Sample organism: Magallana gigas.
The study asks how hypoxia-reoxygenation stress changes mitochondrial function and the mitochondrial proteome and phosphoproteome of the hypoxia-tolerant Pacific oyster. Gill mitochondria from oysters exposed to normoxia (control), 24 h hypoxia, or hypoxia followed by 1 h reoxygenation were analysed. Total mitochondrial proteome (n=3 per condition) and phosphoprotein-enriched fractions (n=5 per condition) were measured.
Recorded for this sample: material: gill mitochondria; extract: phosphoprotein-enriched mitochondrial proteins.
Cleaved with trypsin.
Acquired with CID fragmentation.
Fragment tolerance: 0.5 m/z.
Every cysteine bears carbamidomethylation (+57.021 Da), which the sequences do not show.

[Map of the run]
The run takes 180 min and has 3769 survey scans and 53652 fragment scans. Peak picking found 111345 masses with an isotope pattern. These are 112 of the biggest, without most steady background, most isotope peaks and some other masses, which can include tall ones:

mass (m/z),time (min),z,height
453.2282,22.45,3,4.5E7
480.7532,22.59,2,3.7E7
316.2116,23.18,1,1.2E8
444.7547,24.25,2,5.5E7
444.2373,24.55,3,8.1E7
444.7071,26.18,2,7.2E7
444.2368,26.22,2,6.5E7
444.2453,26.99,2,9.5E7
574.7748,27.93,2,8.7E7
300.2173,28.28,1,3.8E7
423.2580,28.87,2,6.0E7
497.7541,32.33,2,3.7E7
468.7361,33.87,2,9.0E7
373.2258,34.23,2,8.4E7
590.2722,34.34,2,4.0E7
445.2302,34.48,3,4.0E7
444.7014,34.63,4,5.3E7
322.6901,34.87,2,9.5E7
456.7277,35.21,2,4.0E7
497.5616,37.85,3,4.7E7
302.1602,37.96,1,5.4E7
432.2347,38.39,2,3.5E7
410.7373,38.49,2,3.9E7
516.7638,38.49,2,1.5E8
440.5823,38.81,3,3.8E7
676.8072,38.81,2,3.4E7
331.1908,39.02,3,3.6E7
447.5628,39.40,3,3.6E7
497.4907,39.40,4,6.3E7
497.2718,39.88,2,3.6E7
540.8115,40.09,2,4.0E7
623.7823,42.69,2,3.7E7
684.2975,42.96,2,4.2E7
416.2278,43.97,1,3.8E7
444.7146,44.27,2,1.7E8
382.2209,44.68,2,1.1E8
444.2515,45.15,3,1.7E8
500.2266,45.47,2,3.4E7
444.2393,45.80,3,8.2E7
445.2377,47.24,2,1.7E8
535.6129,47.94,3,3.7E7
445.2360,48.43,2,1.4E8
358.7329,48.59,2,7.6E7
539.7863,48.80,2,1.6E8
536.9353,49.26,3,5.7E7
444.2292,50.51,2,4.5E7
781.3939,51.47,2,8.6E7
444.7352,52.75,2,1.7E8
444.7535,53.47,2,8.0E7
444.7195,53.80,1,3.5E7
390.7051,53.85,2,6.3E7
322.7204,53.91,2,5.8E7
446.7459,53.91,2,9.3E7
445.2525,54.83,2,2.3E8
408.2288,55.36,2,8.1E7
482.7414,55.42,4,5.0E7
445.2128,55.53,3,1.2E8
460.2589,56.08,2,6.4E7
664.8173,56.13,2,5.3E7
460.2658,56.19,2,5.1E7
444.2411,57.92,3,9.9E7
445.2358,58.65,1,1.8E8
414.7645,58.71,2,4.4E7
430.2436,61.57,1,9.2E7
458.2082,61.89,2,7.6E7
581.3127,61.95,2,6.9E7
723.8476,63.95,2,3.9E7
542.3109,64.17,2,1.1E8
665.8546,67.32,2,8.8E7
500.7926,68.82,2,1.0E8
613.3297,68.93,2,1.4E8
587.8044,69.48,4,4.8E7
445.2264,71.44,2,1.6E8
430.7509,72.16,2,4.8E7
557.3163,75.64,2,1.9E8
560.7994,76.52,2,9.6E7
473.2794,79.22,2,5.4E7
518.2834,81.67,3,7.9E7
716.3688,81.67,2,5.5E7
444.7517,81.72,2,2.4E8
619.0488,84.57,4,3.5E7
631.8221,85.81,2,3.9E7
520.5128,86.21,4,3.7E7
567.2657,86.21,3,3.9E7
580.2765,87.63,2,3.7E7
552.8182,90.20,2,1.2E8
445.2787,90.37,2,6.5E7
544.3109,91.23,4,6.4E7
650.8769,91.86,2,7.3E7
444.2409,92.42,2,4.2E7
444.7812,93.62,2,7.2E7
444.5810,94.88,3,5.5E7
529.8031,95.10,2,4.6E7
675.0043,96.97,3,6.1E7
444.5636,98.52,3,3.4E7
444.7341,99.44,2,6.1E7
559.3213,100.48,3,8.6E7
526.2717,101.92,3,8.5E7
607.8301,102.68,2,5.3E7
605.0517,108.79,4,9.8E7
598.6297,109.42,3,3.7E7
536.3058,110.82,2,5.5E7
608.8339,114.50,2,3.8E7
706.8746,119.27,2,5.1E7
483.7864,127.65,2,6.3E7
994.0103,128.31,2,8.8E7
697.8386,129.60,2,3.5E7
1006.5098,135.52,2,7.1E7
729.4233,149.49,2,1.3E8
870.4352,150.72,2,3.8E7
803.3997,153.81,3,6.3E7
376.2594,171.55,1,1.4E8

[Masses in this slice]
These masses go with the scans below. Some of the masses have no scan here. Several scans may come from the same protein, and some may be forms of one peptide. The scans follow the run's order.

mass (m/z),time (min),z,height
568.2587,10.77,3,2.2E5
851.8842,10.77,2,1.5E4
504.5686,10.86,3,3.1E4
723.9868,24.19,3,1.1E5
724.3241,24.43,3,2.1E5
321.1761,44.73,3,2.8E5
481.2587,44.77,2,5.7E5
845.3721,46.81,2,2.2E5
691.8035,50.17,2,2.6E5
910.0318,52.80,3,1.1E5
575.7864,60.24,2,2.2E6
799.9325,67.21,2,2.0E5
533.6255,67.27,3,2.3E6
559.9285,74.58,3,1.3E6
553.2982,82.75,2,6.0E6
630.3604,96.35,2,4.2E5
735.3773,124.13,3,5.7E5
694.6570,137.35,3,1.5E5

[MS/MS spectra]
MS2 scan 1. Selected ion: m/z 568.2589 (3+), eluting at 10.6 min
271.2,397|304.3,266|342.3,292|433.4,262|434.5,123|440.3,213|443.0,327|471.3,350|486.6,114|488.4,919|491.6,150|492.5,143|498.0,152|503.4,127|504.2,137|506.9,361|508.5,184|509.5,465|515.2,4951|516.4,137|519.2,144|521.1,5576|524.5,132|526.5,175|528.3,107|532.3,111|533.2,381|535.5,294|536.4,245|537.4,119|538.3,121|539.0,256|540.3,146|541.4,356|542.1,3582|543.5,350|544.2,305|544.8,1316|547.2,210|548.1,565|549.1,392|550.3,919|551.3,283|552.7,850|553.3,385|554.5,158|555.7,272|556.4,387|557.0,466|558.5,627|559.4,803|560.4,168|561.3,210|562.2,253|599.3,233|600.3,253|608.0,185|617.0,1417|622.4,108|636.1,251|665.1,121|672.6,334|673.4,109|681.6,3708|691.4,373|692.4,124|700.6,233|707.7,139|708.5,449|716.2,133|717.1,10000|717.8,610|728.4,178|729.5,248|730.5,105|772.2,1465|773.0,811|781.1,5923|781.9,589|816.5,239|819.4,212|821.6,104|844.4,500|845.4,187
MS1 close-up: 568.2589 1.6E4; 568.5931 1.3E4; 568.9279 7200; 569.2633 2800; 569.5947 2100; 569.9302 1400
Hits: {"AAQAEQERQEEEER": "very high, 99%"}
From: Troponin I (A0A8W8N039, Magallana gigas)
Peak assignments:
b3: 271.2
y2: 304.3
b5: 471.3
y7++: 488.4
y12+++: 521.1
y13+++: 544.8
y8++: 552.7
b6: 599.3
y9++: 617.0
y10++: 681.6
y11++: 717.1
y12-H2O++ or y12-NH3++: 772.2
y12++: 781.1
y13++: 816.5
y6: 819.4

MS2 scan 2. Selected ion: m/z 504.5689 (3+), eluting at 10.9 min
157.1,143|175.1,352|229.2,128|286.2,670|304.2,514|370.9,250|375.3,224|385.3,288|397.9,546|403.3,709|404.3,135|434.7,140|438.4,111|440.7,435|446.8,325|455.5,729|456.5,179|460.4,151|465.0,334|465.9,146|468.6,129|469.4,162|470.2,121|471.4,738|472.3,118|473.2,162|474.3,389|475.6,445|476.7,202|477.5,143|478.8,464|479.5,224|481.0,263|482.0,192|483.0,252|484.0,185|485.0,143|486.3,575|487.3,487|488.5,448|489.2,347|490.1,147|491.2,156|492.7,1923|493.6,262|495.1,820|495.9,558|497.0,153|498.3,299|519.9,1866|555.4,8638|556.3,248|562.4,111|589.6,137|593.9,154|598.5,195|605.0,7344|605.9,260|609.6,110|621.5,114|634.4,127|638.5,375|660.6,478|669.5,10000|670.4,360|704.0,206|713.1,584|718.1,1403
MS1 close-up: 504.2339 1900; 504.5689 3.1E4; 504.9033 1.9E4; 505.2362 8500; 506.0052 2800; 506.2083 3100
Hits: {"SSEVAEDTSTSSRR": "very high, 99%"}
From: Troponin I (A0A8W8N039, Magallana gigas)
Peak assignments:
b3: 304.2
b4-H2O: 385.3
b4: 403.3
b4 13C: 404.3
y8++: 455.5
b5: 474.3
b10-H2O++: 495.1
y9++: 519.9
y10++: 555.4
y11++: 605.0
y12++ or b13++: 669.5
y13++: 713.1

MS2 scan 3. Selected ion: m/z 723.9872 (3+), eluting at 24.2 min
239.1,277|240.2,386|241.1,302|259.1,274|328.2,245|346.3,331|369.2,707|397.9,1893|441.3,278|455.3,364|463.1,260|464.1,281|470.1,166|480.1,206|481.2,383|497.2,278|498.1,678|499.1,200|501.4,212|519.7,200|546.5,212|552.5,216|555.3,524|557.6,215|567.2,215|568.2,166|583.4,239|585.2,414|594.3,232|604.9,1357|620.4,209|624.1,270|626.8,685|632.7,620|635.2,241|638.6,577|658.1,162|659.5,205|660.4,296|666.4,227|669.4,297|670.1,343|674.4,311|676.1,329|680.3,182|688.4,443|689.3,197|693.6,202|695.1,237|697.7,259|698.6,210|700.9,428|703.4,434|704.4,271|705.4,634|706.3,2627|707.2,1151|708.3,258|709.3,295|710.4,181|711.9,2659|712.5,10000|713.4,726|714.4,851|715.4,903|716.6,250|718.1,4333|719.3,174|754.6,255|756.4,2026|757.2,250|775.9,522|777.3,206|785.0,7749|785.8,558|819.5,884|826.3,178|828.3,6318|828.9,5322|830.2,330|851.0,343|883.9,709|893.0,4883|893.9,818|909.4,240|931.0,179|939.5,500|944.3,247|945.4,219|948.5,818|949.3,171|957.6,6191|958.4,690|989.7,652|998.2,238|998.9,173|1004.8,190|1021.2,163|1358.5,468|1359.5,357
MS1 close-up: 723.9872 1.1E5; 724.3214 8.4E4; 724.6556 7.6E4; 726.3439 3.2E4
Compared with scan 2, the neutral mass is about 658.25 Da heavier. The peaks in common include that scan's y10++ and y11++. Moved by the same mass, divided by the ion's charge: scan 2's y8++ to 785.0 (y15++ here).
Hits: {"QQEESGSSEVAEDTSTSSRR": "very high, 99%"}
From: Troponin I (A0A8W8N039, Magallana gigas)
Peak assignments:
b2-H2O: 239.1
b3-NH3: 369.2
y7++ or y11-H2O+++: 397.9
b4-H2O: 497.2
y10++: 555.3
y11++: 604.9
y12++: 669.4
y13++: 712.5
prec-H2O+++: 718.1
y14++: 756.4
y15++: 785.0
y16-H2O++: 819.5
y16++: 828.3
y17++: 893.0
y8: 909.4
y18-H2O++: 948.5
y18++: 957.6

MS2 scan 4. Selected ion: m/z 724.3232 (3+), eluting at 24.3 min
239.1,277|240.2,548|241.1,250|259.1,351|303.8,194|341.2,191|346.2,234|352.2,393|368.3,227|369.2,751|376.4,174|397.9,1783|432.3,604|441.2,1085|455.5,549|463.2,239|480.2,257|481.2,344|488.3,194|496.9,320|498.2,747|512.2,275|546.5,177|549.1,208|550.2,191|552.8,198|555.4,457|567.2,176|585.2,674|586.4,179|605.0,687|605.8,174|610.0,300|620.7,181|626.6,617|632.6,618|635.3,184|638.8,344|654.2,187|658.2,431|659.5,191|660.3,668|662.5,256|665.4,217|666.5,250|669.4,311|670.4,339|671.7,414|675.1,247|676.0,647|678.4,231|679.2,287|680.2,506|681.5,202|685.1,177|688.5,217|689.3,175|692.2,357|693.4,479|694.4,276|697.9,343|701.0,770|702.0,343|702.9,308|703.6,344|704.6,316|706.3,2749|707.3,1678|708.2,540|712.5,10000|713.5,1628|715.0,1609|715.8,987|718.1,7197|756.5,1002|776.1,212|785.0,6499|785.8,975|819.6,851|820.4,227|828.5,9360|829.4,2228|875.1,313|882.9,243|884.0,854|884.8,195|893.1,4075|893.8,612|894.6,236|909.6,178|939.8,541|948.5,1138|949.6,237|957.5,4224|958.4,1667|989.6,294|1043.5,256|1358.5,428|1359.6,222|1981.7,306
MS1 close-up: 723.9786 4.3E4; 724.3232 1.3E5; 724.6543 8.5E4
Hits: {"QQEESGSSEVAEDTSTSSRR at M+1": "very high, 99%"}
From: Troponin I (A0A8W8N039, Magallana gigas)
Peak assignments:
b2-H2O: 239.1
b2-NH3: 240.2
b3-NH3: 369.2
y7++ or y11-H2O+++: 397.9
y8++: 455.5
b4-NH3: 498.2
y10++: 555.4
b5-NH3: 585.2
b5-NH3 13C: 586.4
y11++: 605.0
y12++: 669.4
y6: 693.4
y6 13C: 694.4
y13++: 712.5
prec-H2O+++: 718.1
y14++: 756.5
y15++: 785.0
y16-H2O++: 819.6
y16++: 828.5
y17-H2O++: 884.0
y17++: 893.1
y18-H2O++: 948.5
y18++: 957.5
b10-H2O: 1043.5

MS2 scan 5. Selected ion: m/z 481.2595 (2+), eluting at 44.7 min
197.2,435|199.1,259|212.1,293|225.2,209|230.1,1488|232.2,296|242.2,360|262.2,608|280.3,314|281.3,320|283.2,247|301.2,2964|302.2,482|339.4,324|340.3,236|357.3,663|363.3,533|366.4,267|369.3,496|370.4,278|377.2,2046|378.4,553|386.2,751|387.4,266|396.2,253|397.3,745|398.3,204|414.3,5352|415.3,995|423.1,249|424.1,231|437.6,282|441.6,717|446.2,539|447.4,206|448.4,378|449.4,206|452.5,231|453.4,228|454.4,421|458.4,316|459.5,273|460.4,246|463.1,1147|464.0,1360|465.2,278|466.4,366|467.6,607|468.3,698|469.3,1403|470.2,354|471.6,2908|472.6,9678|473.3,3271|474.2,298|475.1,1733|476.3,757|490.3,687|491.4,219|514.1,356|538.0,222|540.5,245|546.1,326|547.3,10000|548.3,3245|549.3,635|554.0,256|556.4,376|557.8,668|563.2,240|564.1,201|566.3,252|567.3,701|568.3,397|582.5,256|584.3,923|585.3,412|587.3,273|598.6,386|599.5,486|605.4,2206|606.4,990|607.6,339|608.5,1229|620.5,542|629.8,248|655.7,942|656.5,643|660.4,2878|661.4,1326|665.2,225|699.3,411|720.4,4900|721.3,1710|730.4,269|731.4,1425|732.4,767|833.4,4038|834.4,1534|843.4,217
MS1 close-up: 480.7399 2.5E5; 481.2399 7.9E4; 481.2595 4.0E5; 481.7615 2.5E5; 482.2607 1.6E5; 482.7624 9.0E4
Hits: {"KLDELMGR": "very high, 99%"}
From: Protein ERGIC-53 (CGI_10020769, K1Q3U3, Magallana gigas)
Peak assignments:
b2-NH3: 225.2
y2: 232.2
b2: 242.2
b3: 357.3
y3: 363.3
b4-H2O: 468.3
b4-NH3: 469.3
b4-NH3 13C: 470.2
prec-H2O++: 472.6
y5-H2O: 587.3
b5: 599.5
y5: 605.4
y5 13C: 606.4
y6: 720.4
y6 13C: 721.3
b6: 730.4
y7: 833.4
y7 13C: 834.4

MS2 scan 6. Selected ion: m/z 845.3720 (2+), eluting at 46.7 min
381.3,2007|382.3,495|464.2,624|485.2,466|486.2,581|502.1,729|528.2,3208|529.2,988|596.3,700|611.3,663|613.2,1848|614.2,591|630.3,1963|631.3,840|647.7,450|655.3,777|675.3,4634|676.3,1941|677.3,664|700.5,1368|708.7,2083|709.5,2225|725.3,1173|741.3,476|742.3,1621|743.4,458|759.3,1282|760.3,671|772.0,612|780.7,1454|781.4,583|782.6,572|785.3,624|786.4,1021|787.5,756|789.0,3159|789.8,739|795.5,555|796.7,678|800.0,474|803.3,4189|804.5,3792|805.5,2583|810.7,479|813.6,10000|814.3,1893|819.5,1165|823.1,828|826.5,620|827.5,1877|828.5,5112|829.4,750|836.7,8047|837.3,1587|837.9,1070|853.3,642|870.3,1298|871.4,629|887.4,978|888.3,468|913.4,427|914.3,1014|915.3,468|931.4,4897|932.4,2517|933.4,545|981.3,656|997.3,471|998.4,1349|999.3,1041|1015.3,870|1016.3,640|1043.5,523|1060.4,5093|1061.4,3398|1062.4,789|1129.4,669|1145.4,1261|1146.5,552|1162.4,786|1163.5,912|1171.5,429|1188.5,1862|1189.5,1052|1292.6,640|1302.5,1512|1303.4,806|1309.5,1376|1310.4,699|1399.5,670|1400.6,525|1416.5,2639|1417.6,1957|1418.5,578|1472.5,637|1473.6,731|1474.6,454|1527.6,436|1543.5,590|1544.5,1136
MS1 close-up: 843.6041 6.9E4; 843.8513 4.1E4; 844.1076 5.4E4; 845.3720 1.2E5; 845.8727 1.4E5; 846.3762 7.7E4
Hits: {"LCNNQEQQFM(ox)YAK": "very high, 99%"}
From: Phospholipid scramblase (A0A8W8LBV4, Magallana gigas)
Peak assignments:
y3: 381.3
y3 13C: 382.3
b4-NH3: 485.2
b4: 502.1
y4: 528.2
y4 13C: 529.2
b5-NH3: 613.2
b5-NH3 13C: 614.2
b5: 630.3
b5 13C: 631.3
y5: 675.3
y5 13C: 676.3
y11++: 708.7
b6-H2O: 741.3
b6-NH3: 742.3
b6-NH3 13C: 743.4
b6: 759.3
b6 13C: 760.3
y6-H2O: 785.3
y6-NH3: 786.4
y12++: 789.0
y6: 803.3
prec-H2O++: 836.7
b7-NH3: 870.3
b7-NH3 13C: 871.4
b7: 887.4
b7 13C: 888.3
y7-H2O: 913.4
y7-NH3: 914.3
y7-NH3 13C: 915.3
y7: 931.4
y7 13C: 932.4
b8-H2O: 997.3
b8-NH3: 998.4
b8-NH3 13C: 999.3
b8: 1015.3
b8 13C: 1016.3
y8: 1060.4
y8 13C: 1061.4
b9-NH3: 1145.4
b9-NH3 13C: 1146.5
b9: 1162.4
y9-NH3: 1171.5
y9: 1188.5
y9 13C: 1189.5
y10: 1302.5
y10 13C: 1303.4
b10: 1309.5
b10 13C: 1310.4
y11-NH3: 1399.5
y11-NH3 13C: 1400.6
y11: 1416.5
y11 13C: 1417.6
b11: 1472.5
b11 13C: 1473.6
b12: 1543.5

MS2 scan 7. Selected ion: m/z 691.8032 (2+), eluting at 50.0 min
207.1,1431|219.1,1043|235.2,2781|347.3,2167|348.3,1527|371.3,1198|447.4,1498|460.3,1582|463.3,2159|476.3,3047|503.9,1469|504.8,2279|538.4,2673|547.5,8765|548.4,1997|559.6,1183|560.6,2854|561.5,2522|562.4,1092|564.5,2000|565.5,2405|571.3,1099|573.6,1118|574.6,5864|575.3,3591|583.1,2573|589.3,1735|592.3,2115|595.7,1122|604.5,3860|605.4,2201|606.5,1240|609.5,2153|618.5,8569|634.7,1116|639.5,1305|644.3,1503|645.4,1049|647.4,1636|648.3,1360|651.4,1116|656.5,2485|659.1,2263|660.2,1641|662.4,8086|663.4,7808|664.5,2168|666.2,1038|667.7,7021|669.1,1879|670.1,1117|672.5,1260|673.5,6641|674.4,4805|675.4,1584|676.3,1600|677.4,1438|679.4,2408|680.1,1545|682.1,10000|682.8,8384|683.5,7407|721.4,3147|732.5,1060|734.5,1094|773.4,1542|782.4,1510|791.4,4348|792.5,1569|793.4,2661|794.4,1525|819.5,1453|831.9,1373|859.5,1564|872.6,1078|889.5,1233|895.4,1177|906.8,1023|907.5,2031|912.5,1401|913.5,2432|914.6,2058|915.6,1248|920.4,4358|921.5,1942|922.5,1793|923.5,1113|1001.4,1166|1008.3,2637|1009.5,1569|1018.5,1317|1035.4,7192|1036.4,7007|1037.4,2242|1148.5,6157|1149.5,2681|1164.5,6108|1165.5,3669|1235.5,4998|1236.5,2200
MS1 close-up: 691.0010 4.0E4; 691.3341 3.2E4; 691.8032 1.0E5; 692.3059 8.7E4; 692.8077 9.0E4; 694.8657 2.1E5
Hits: {"YALDEEGEEKAE": "very high, 99%"}
From: Troponin I (A0A8W8N039, Magallana gigas)
Peak assignments:
a2: 207.1
y2: 219.1
b2: 235.2
y3: 347.3
b4: 463.3
y4: 476.3
y10++: 574.6
b5: 592.3
b11++: 618.5
y6-H2O: 644.3
y6: 662.4
prec-H2O++: 682.8
b6: 721.4
y7: 791.4
y7 13C: 792.5
b8-H2O: 889.5
b8: 907.5
y8: 920.4
y8 13C: 921.5
y9: 1035.4
y10: 1148.5
y10 13C: 1149.5
b10: 1164.5
b10 13C: 1165.5
b11: 1235.5
b11 13C: 1236.5

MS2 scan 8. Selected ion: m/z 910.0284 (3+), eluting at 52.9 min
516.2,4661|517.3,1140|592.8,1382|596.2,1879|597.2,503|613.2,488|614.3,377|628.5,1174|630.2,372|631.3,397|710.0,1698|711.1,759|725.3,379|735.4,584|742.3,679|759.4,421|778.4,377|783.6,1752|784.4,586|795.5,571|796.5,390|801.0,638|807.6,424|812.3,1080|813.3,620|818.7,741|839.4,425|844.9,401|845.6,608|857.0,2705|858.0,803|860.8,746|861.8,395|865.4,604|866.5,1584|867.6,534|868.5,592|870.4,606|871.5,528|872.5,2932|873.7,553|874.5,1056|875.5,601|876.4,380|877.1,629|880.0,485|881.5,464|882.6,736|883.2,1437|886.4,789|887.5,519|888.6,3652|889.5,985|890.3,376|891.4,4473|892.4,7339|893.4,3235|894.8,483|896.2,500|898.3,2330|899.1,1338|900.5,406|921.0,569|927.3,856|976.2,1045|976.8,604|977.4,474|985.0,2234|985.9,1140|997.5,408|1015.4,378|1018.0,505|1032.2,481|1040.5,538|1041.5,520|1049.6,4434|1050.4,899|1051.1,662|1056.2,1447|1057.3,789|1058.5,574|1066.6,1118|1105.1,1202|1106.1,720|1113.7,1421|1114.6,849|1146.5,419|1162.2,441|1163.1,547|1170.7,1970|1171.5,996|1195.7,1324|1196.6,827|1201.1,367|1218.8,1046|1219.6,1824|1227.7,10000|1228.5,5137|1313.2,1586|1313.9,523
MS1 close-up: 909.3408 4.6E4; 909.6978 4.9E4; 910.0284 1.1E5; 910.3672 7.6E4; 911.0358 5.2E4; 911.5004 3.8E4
Hits: {"LCNNQEQQFM(ox)YAKEDTDCCTR at M+1": "moderate, 80%"}
From: Phospholipid scramblase (A0A8W8LBV4, Magallana gigas), if the peptide is right
Peak assignments:
y9++: 592.8
y4: 596.2
y4 13C: 597.2
y10++: 628.5
b5: 630.2
y11++: 710.0
b6: 759.4
y12++: 783.6
y6: 812.3
y6 13C: 813.3
y13++: 857.0
y7: 927.3
y15++: 985.0
b8-H2O: 997.5
b8: 1015.4
y16++: 1049.6
y8: 1056.2
y8 13C: 1057.3
b17++: 1066.6
y17++: 1113.7
y18++: 1170.7
y19++: 1227.7

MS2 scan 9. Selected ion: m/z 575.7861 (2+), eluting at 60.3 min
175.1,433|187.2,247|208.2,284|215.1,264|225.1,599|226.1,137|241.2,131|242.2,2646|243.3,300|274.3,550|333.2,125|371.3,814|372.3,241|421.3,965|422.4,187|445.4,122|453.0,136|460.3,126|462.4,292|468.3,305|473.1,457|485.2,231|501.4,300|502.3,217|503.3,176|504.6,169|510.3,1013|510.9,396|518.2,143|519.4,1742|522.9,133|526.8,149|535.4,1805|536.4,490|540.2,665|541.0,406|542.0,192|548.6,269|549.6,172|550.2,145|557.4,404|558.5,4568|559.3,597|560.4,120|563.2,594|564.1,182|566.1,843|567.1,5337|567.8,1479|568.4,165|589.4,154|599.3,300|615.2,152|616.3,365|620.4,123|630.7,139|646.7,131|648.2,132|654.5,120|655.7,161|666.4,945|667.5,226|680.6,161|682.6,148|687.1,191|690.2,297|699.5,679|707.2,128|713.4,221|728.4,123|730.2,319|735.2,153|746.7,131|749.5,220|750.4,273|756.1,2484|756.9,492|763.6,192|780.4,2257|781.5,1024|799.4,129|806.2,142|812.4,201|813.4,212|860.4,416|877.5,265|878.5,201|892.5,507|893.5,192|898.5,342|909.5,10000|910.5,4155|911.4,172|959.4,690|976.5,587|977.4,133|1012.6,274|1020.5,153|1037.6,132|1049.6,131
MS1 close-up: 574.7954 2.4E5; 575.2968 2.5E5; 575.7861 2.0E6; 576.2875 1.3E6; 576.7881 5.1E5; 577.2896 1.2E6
Hits: {"LQENMNFVR": "very high, 99%"}
From: Protein ERGIC-53 (CGI_10020769, K1Q3U3, Magallana gigas)
Peak assignments:
y1: 175.1
b2-NH3: 225.1
b2: 242.2
y2: 274.3
b3: 371.3
b3 13C: 372.3
y3: 421.3
y3 13C: 422.4
b4-NH3: 468.3
b4: 485.2
y8-H2O++: 510.3
y8++: 519.4
y4: 535.4
y4 13C: 536.4
prec-H2O++: 567.1
prec-NH3++: 567.8
b5-NH3: 599.3
b5: 616.3
y5: 666.4
y5 13C: 667.5
b6-NH3: 713.4
b6: 730.2
y6: 780.4
y6 13C: 781.5
b7-NH3: 860.4
b7: 877.5
y7-NH3: 892.5
y7-NH3 13C: 893.5
y7: 909.5
y7 13C: 910.5
b8-NH3: 959.4
b8: 976.5
b8 13C: 977.4

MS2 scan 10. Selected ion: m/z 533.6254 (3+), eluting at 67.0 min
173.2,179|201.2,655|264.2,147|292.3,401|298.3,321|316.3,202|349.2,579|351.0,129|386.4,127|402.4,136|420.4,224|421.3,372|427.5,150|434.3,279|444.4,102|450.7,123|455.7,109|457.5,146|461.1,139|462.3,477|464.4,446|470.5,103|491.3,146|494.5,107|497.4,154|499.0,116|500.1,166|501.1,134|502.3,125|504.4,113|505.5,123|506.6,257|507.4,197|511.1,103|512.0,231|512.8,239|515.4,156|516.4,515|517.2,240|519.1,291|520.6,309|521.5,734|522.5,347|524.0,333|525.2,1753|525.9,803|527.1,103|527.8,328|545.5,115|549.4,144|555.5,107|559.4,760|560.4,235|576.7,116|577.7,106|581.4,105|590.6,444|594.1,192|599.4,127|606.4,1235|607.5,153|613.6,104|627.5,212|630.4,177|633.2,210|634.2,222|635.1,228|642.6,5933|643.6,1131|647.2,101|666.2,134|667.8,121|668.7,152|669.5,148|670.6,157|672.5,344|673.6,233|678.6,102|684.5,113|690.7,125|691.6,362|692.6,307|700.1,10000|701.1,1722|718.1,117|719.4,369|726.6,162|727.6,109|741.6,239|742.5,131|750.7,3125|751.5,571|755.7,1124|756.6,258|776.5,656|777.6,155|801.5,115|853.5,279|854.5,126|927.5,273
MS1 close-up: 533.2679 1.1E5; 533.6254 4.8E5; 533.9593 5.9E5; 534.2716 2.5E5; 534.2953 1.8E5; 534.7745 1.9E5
Hits: {"VTDPKEQEIGEIIK": "very high, 99%"}
From: Phospholipid scramblase (A0A8W8LBV4, Magallana gigas)
Peak assignments:
b2: 201.2
b3-H2O: 298.3
b3: 316.3
b8++: 464.4
y5: 559.4
y5 13C: 560.4
y11++: 642.6
y6: 672.5
y12++: 700.1
y13++: 750.7
b8: 927.5

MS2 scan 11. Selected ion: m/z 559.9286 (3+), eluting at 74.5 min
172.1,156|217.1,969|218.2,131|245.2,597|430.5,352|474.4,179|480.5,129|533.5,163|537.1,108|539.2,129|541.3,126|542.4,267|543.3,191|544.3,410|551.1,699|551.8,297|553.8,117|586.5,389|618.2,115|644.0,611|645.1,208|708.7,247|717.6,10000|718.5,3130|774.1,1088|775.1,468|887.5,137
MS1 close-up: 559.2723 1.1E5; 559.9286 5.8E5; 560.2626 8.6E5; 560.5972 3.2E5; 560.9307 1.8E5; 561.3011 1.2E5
Hits: {"MIFDGQNEMHNTLK": "high, 90%"}
From: Protein ERGIC-53 (CGI_10020769, K1Q3U3, Magallana gigas)
Peak assignments:
a2: 217.1
b2: 245.2
y10++: 586.5
y11++: 644.0
y12++: 717.6
y13++: 774.1

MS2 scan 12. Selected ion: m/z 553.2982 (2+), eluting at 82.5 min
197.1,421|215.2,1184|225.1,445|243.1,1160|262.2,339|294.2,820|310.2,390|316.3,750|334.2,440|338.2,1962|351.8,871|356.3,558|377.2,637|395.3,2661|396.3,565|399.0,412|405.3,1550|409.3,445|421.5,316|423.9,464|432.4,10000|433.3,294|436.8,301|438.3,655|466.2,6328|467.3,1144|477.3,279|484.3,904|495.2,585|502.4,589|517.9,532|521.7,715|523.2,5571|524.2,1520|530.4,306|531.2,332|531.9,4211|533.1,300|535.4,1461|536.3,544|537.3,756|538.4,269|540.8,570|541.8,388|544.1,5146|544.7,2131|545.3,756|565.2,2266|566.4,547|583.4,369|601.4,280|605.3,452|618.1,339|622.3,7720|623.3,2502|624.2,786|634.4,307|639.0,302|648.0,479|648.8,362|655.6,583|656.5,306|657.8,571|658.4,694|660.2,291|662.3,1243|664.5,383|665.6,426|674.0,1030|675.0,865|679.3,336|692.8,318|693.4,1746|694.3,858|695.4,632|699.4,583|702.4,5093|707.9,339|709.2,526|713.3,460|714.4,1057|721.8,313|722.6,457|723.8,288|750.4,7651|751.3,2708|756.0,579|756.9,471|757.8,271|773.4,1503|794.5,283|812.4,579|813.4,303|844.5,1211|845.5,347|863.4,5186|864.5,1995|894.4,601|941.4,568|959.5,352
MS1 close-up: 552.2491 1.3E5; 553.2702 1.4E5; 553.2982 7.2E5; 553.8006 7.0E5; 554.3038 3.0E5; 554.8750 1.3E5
Hits: {"EILGAVNDFK": "very high, 99%"}
From: Phospholipid scramblase (A0A8W8LBV4, Magallana gigas)
Peak assignments:
a2: 215.2
b2-H2O: 225.1
b2: 243.1
y2: 294.2
b3-H2O: 338.2
b4-H2O: 395.3
b4-H2O 13C: 396.3
y3: 409.3
y8++: 432.4
b5-H2O: 466.2
b5-H2O 13C: 467.3
b5: 484.3
y4: 523.2
y4 13C: 524.2
prec-H2O++: 544.1
b6: 583.4
y5: 622.3
y5 13C: 623.3
y6: 693.4
y6 13C: 694.3
y7: 750.4
y7 13C: 751.3
b8: 812.4
b8 13C: 813.4
y8: 863.4
y8 13C: 864.5
b9-H2O: 941.4

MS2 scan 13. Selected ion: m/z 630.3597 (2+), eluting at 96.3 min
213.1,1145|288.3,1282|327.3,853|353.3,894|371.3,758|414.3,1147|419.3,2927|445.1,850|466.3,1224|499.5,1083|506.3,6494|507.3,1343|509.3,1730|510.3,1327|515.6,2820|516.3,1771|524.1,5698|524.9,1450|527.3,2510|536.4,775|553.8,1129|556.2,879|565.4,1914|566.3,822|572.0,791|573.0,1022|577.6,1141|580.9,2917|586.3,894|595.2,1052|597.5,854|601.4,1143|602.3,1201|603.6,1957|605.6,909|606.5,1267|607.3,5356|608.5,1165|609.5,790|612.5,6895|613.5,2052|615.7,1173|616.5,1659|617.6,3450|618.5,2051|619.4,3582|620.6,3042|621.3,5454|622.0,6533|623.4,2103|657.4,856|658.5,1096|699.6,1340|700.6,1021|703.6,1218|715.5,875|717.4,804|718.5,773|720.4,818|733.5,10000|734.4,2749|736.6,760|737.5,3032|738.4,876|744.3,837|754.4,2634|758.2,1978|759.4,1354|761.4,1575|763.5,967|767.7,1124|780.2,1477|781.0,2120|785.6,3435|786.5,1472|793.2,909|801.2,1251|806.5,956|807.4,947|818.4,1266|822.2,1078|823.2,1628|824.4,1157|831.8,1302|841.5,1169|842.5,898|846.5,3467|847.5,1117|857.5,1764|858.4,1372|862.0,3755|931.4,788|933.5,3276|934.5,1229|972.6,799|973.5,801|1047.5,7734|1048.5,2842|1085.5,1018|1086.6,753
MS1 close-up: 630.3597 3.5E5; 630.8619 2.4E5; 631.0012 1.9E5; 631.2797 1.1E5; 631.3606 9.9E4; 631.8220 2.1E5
Hits: {"VLNSLNLSMIR": "very high, 99%"}
From: 3-hydroxyisobutyryl-CoA hydrolase, mitochondrial (CGI_10005358, K1Q5T4, Magallana gigas)
Peak assignments:
b2: 213.1
y2: 288.3
b3: 327.3
b4: 414.3
y3: 419.3
y4: 506.3
y4 13C: 507.3
b5-H2O: 509.3
b5: 527.3
y10-H2O++: 572.0
y10++: 580.9
y5-H2O: 601.4
y5-NH3: 602.3
y5: 619.4
prec-H2O++: 621.3
y6: 733.5
y6 13C: 734.4
b7-H2O: 736.6
b7-NH3: 737.5
b7-NH3 13C: 738.4
b7: 754.4
b8: 841.5
y7: 846.5
y7 13C: 847.5
y8: 933.5
y8 13C: 934.5
b9: 972.6
y9: 1047.5
y9 13C: 1048.5

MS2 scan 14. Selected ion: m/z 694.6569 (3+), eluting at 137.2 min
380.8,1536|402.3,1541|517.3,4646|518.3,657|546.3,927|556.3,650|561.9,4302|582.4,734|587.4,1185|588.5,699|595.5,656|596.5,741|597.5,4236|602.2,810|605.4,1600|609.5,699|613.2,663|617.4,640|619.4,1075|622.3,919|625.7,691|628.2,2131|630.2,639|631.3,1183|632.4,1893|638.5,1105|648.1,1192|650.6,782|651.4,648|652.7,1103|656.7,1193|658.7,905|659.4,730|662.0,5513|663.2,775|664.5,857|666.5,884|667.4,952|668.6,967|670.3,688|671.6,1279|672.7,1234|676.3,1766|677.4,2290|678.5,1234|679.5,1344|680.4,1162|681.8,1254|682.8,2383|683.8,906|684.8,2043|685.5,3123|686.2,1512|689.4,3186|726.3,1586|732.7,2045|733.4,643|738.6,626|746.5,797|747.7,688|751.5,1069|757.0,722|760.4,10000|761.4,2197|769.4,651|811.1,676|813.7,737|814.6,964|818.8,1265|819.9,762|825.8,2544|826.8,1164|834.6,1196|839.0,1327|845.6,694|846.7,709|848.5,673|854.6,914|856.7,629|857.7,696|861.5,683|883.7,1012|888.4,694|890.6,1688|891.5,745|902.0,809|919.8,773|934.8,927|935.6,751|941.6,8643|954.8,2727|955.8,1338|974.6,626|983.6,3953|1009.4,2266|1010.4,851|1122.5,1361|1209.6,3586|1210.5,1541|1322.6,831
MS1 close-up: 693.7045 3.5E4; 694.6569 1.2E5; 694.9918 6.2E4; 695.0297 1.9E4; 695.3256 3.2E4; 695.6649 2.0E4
Hits: {"SIPFWDYGGDAIAGDDNIR": "very high, 99%"}
From: Protein ERGIC-53 (CGI_10020769, K1Q3U3, Magallana gigas)
Peak assignments:
y7++: 380.8
y3: 402.3
y4: 517.3
y4 13C: 518.3
y12++: 587.4
b11++: 605.4
b5: 631.3
y5: 632.4
b12++: 662.0
y6: 689.4
b6: 746.5
y7: 760.4
y7 13C: 761.4
y17++: 941.6
b18++: 954.8
b11: 1209.6
b11 13C: 1210.5
b12: 1322.6

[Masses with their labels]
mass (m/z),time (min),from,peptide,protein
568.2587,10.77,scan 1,AAQAEQERQEEEER,Troponin I (A0A8W8N039)
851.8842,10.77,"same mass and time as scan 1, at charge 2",AAQAEQERQEEEER,Troponin I (A0A8W8N039)
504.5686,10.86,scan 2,SSEVAEDTSTSSRR,Troponin I (A0A8W8N039)
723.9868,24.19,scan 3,QQEESGSSEVAEDTSTSSRR,Troponin I (A0A8W8N039)
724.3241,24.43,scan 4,QQEESGSSEVAEDTSTSSRR at M+1,Troponin I (A0A8W8N039)
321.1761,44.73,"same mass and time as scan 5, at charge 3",KLDELMGR,Protein ERGIC-53 (K1Q3U3)
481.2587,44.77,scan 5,KLDELMGR,Protein ERGIC-53 (K1Q3U3)
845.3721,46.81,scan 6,LCNNQEQQFM(ox)YAK,Phospholipid scramblase (A0A8W8LBV4)
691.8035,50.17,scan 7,YALDEEGEEKAE,Troponin I (A0A8W8N039)
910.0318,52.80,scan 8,LCNNQEQQFM(ox)YAKEDTDCCTR at M+1 (uncertain),"Phospholipid scramblase (A0A8W8LBV4), if the peptide is right"
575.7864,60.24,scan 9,LQENMNFVR,Protein ERGIC-53 (K1Q3U3)
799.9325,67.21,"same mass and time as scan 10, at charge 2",VTDPKEQEIGEIIK,Phospholipid scramblase (A0A8W8LBV4)
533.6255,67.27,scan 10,VTDPKEQEIGEIIK,Phospholipid scramblase (A0A8W8LBV4)
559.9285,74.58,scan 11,MIFDGQNEMHNTLK,Protein ERGIC-53 (K1Q3U3)
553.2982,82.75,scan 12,EILGAVNDFK,Phospholipid scramblase (A0A8W8LBV4)
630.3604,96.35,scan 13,VLNSLNLSMIR,"3-hydroxyisobutyryl-CoA hydrolase, mitochondrial (K1Q5T4)"
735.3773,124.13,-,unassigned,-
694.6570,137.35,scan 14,SIPFWDYGGDAIAGDDNIR,Protein ERGIC-53 (K1Q3U3)

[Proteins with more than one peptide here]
- Scans 1, 2, 3, 4 and 7: 4 peptides of Troponin I (A0A8W8N039, Magallana gigas). These scans cover residues 16-35, 93-106 and 324-335 of its 335 residues.
- Scans 5, 9, 11 and 14: 4 peptides of Protein ERGIC-53 (CGI_10020769, K1Q3U3, Magallana gigas). These scans cover residues 41-59, 321-334, 339-346 and 441-449 of its 507 residues.
- Scans 6, 10 and 12: 3 peptides of Phospholipid scramblase (A0A8W8LBV4, Magallana gigas). These scans cover residues 71-83, 188-201 and 208-217 of its 250 residues. Scan 8 may belong here too.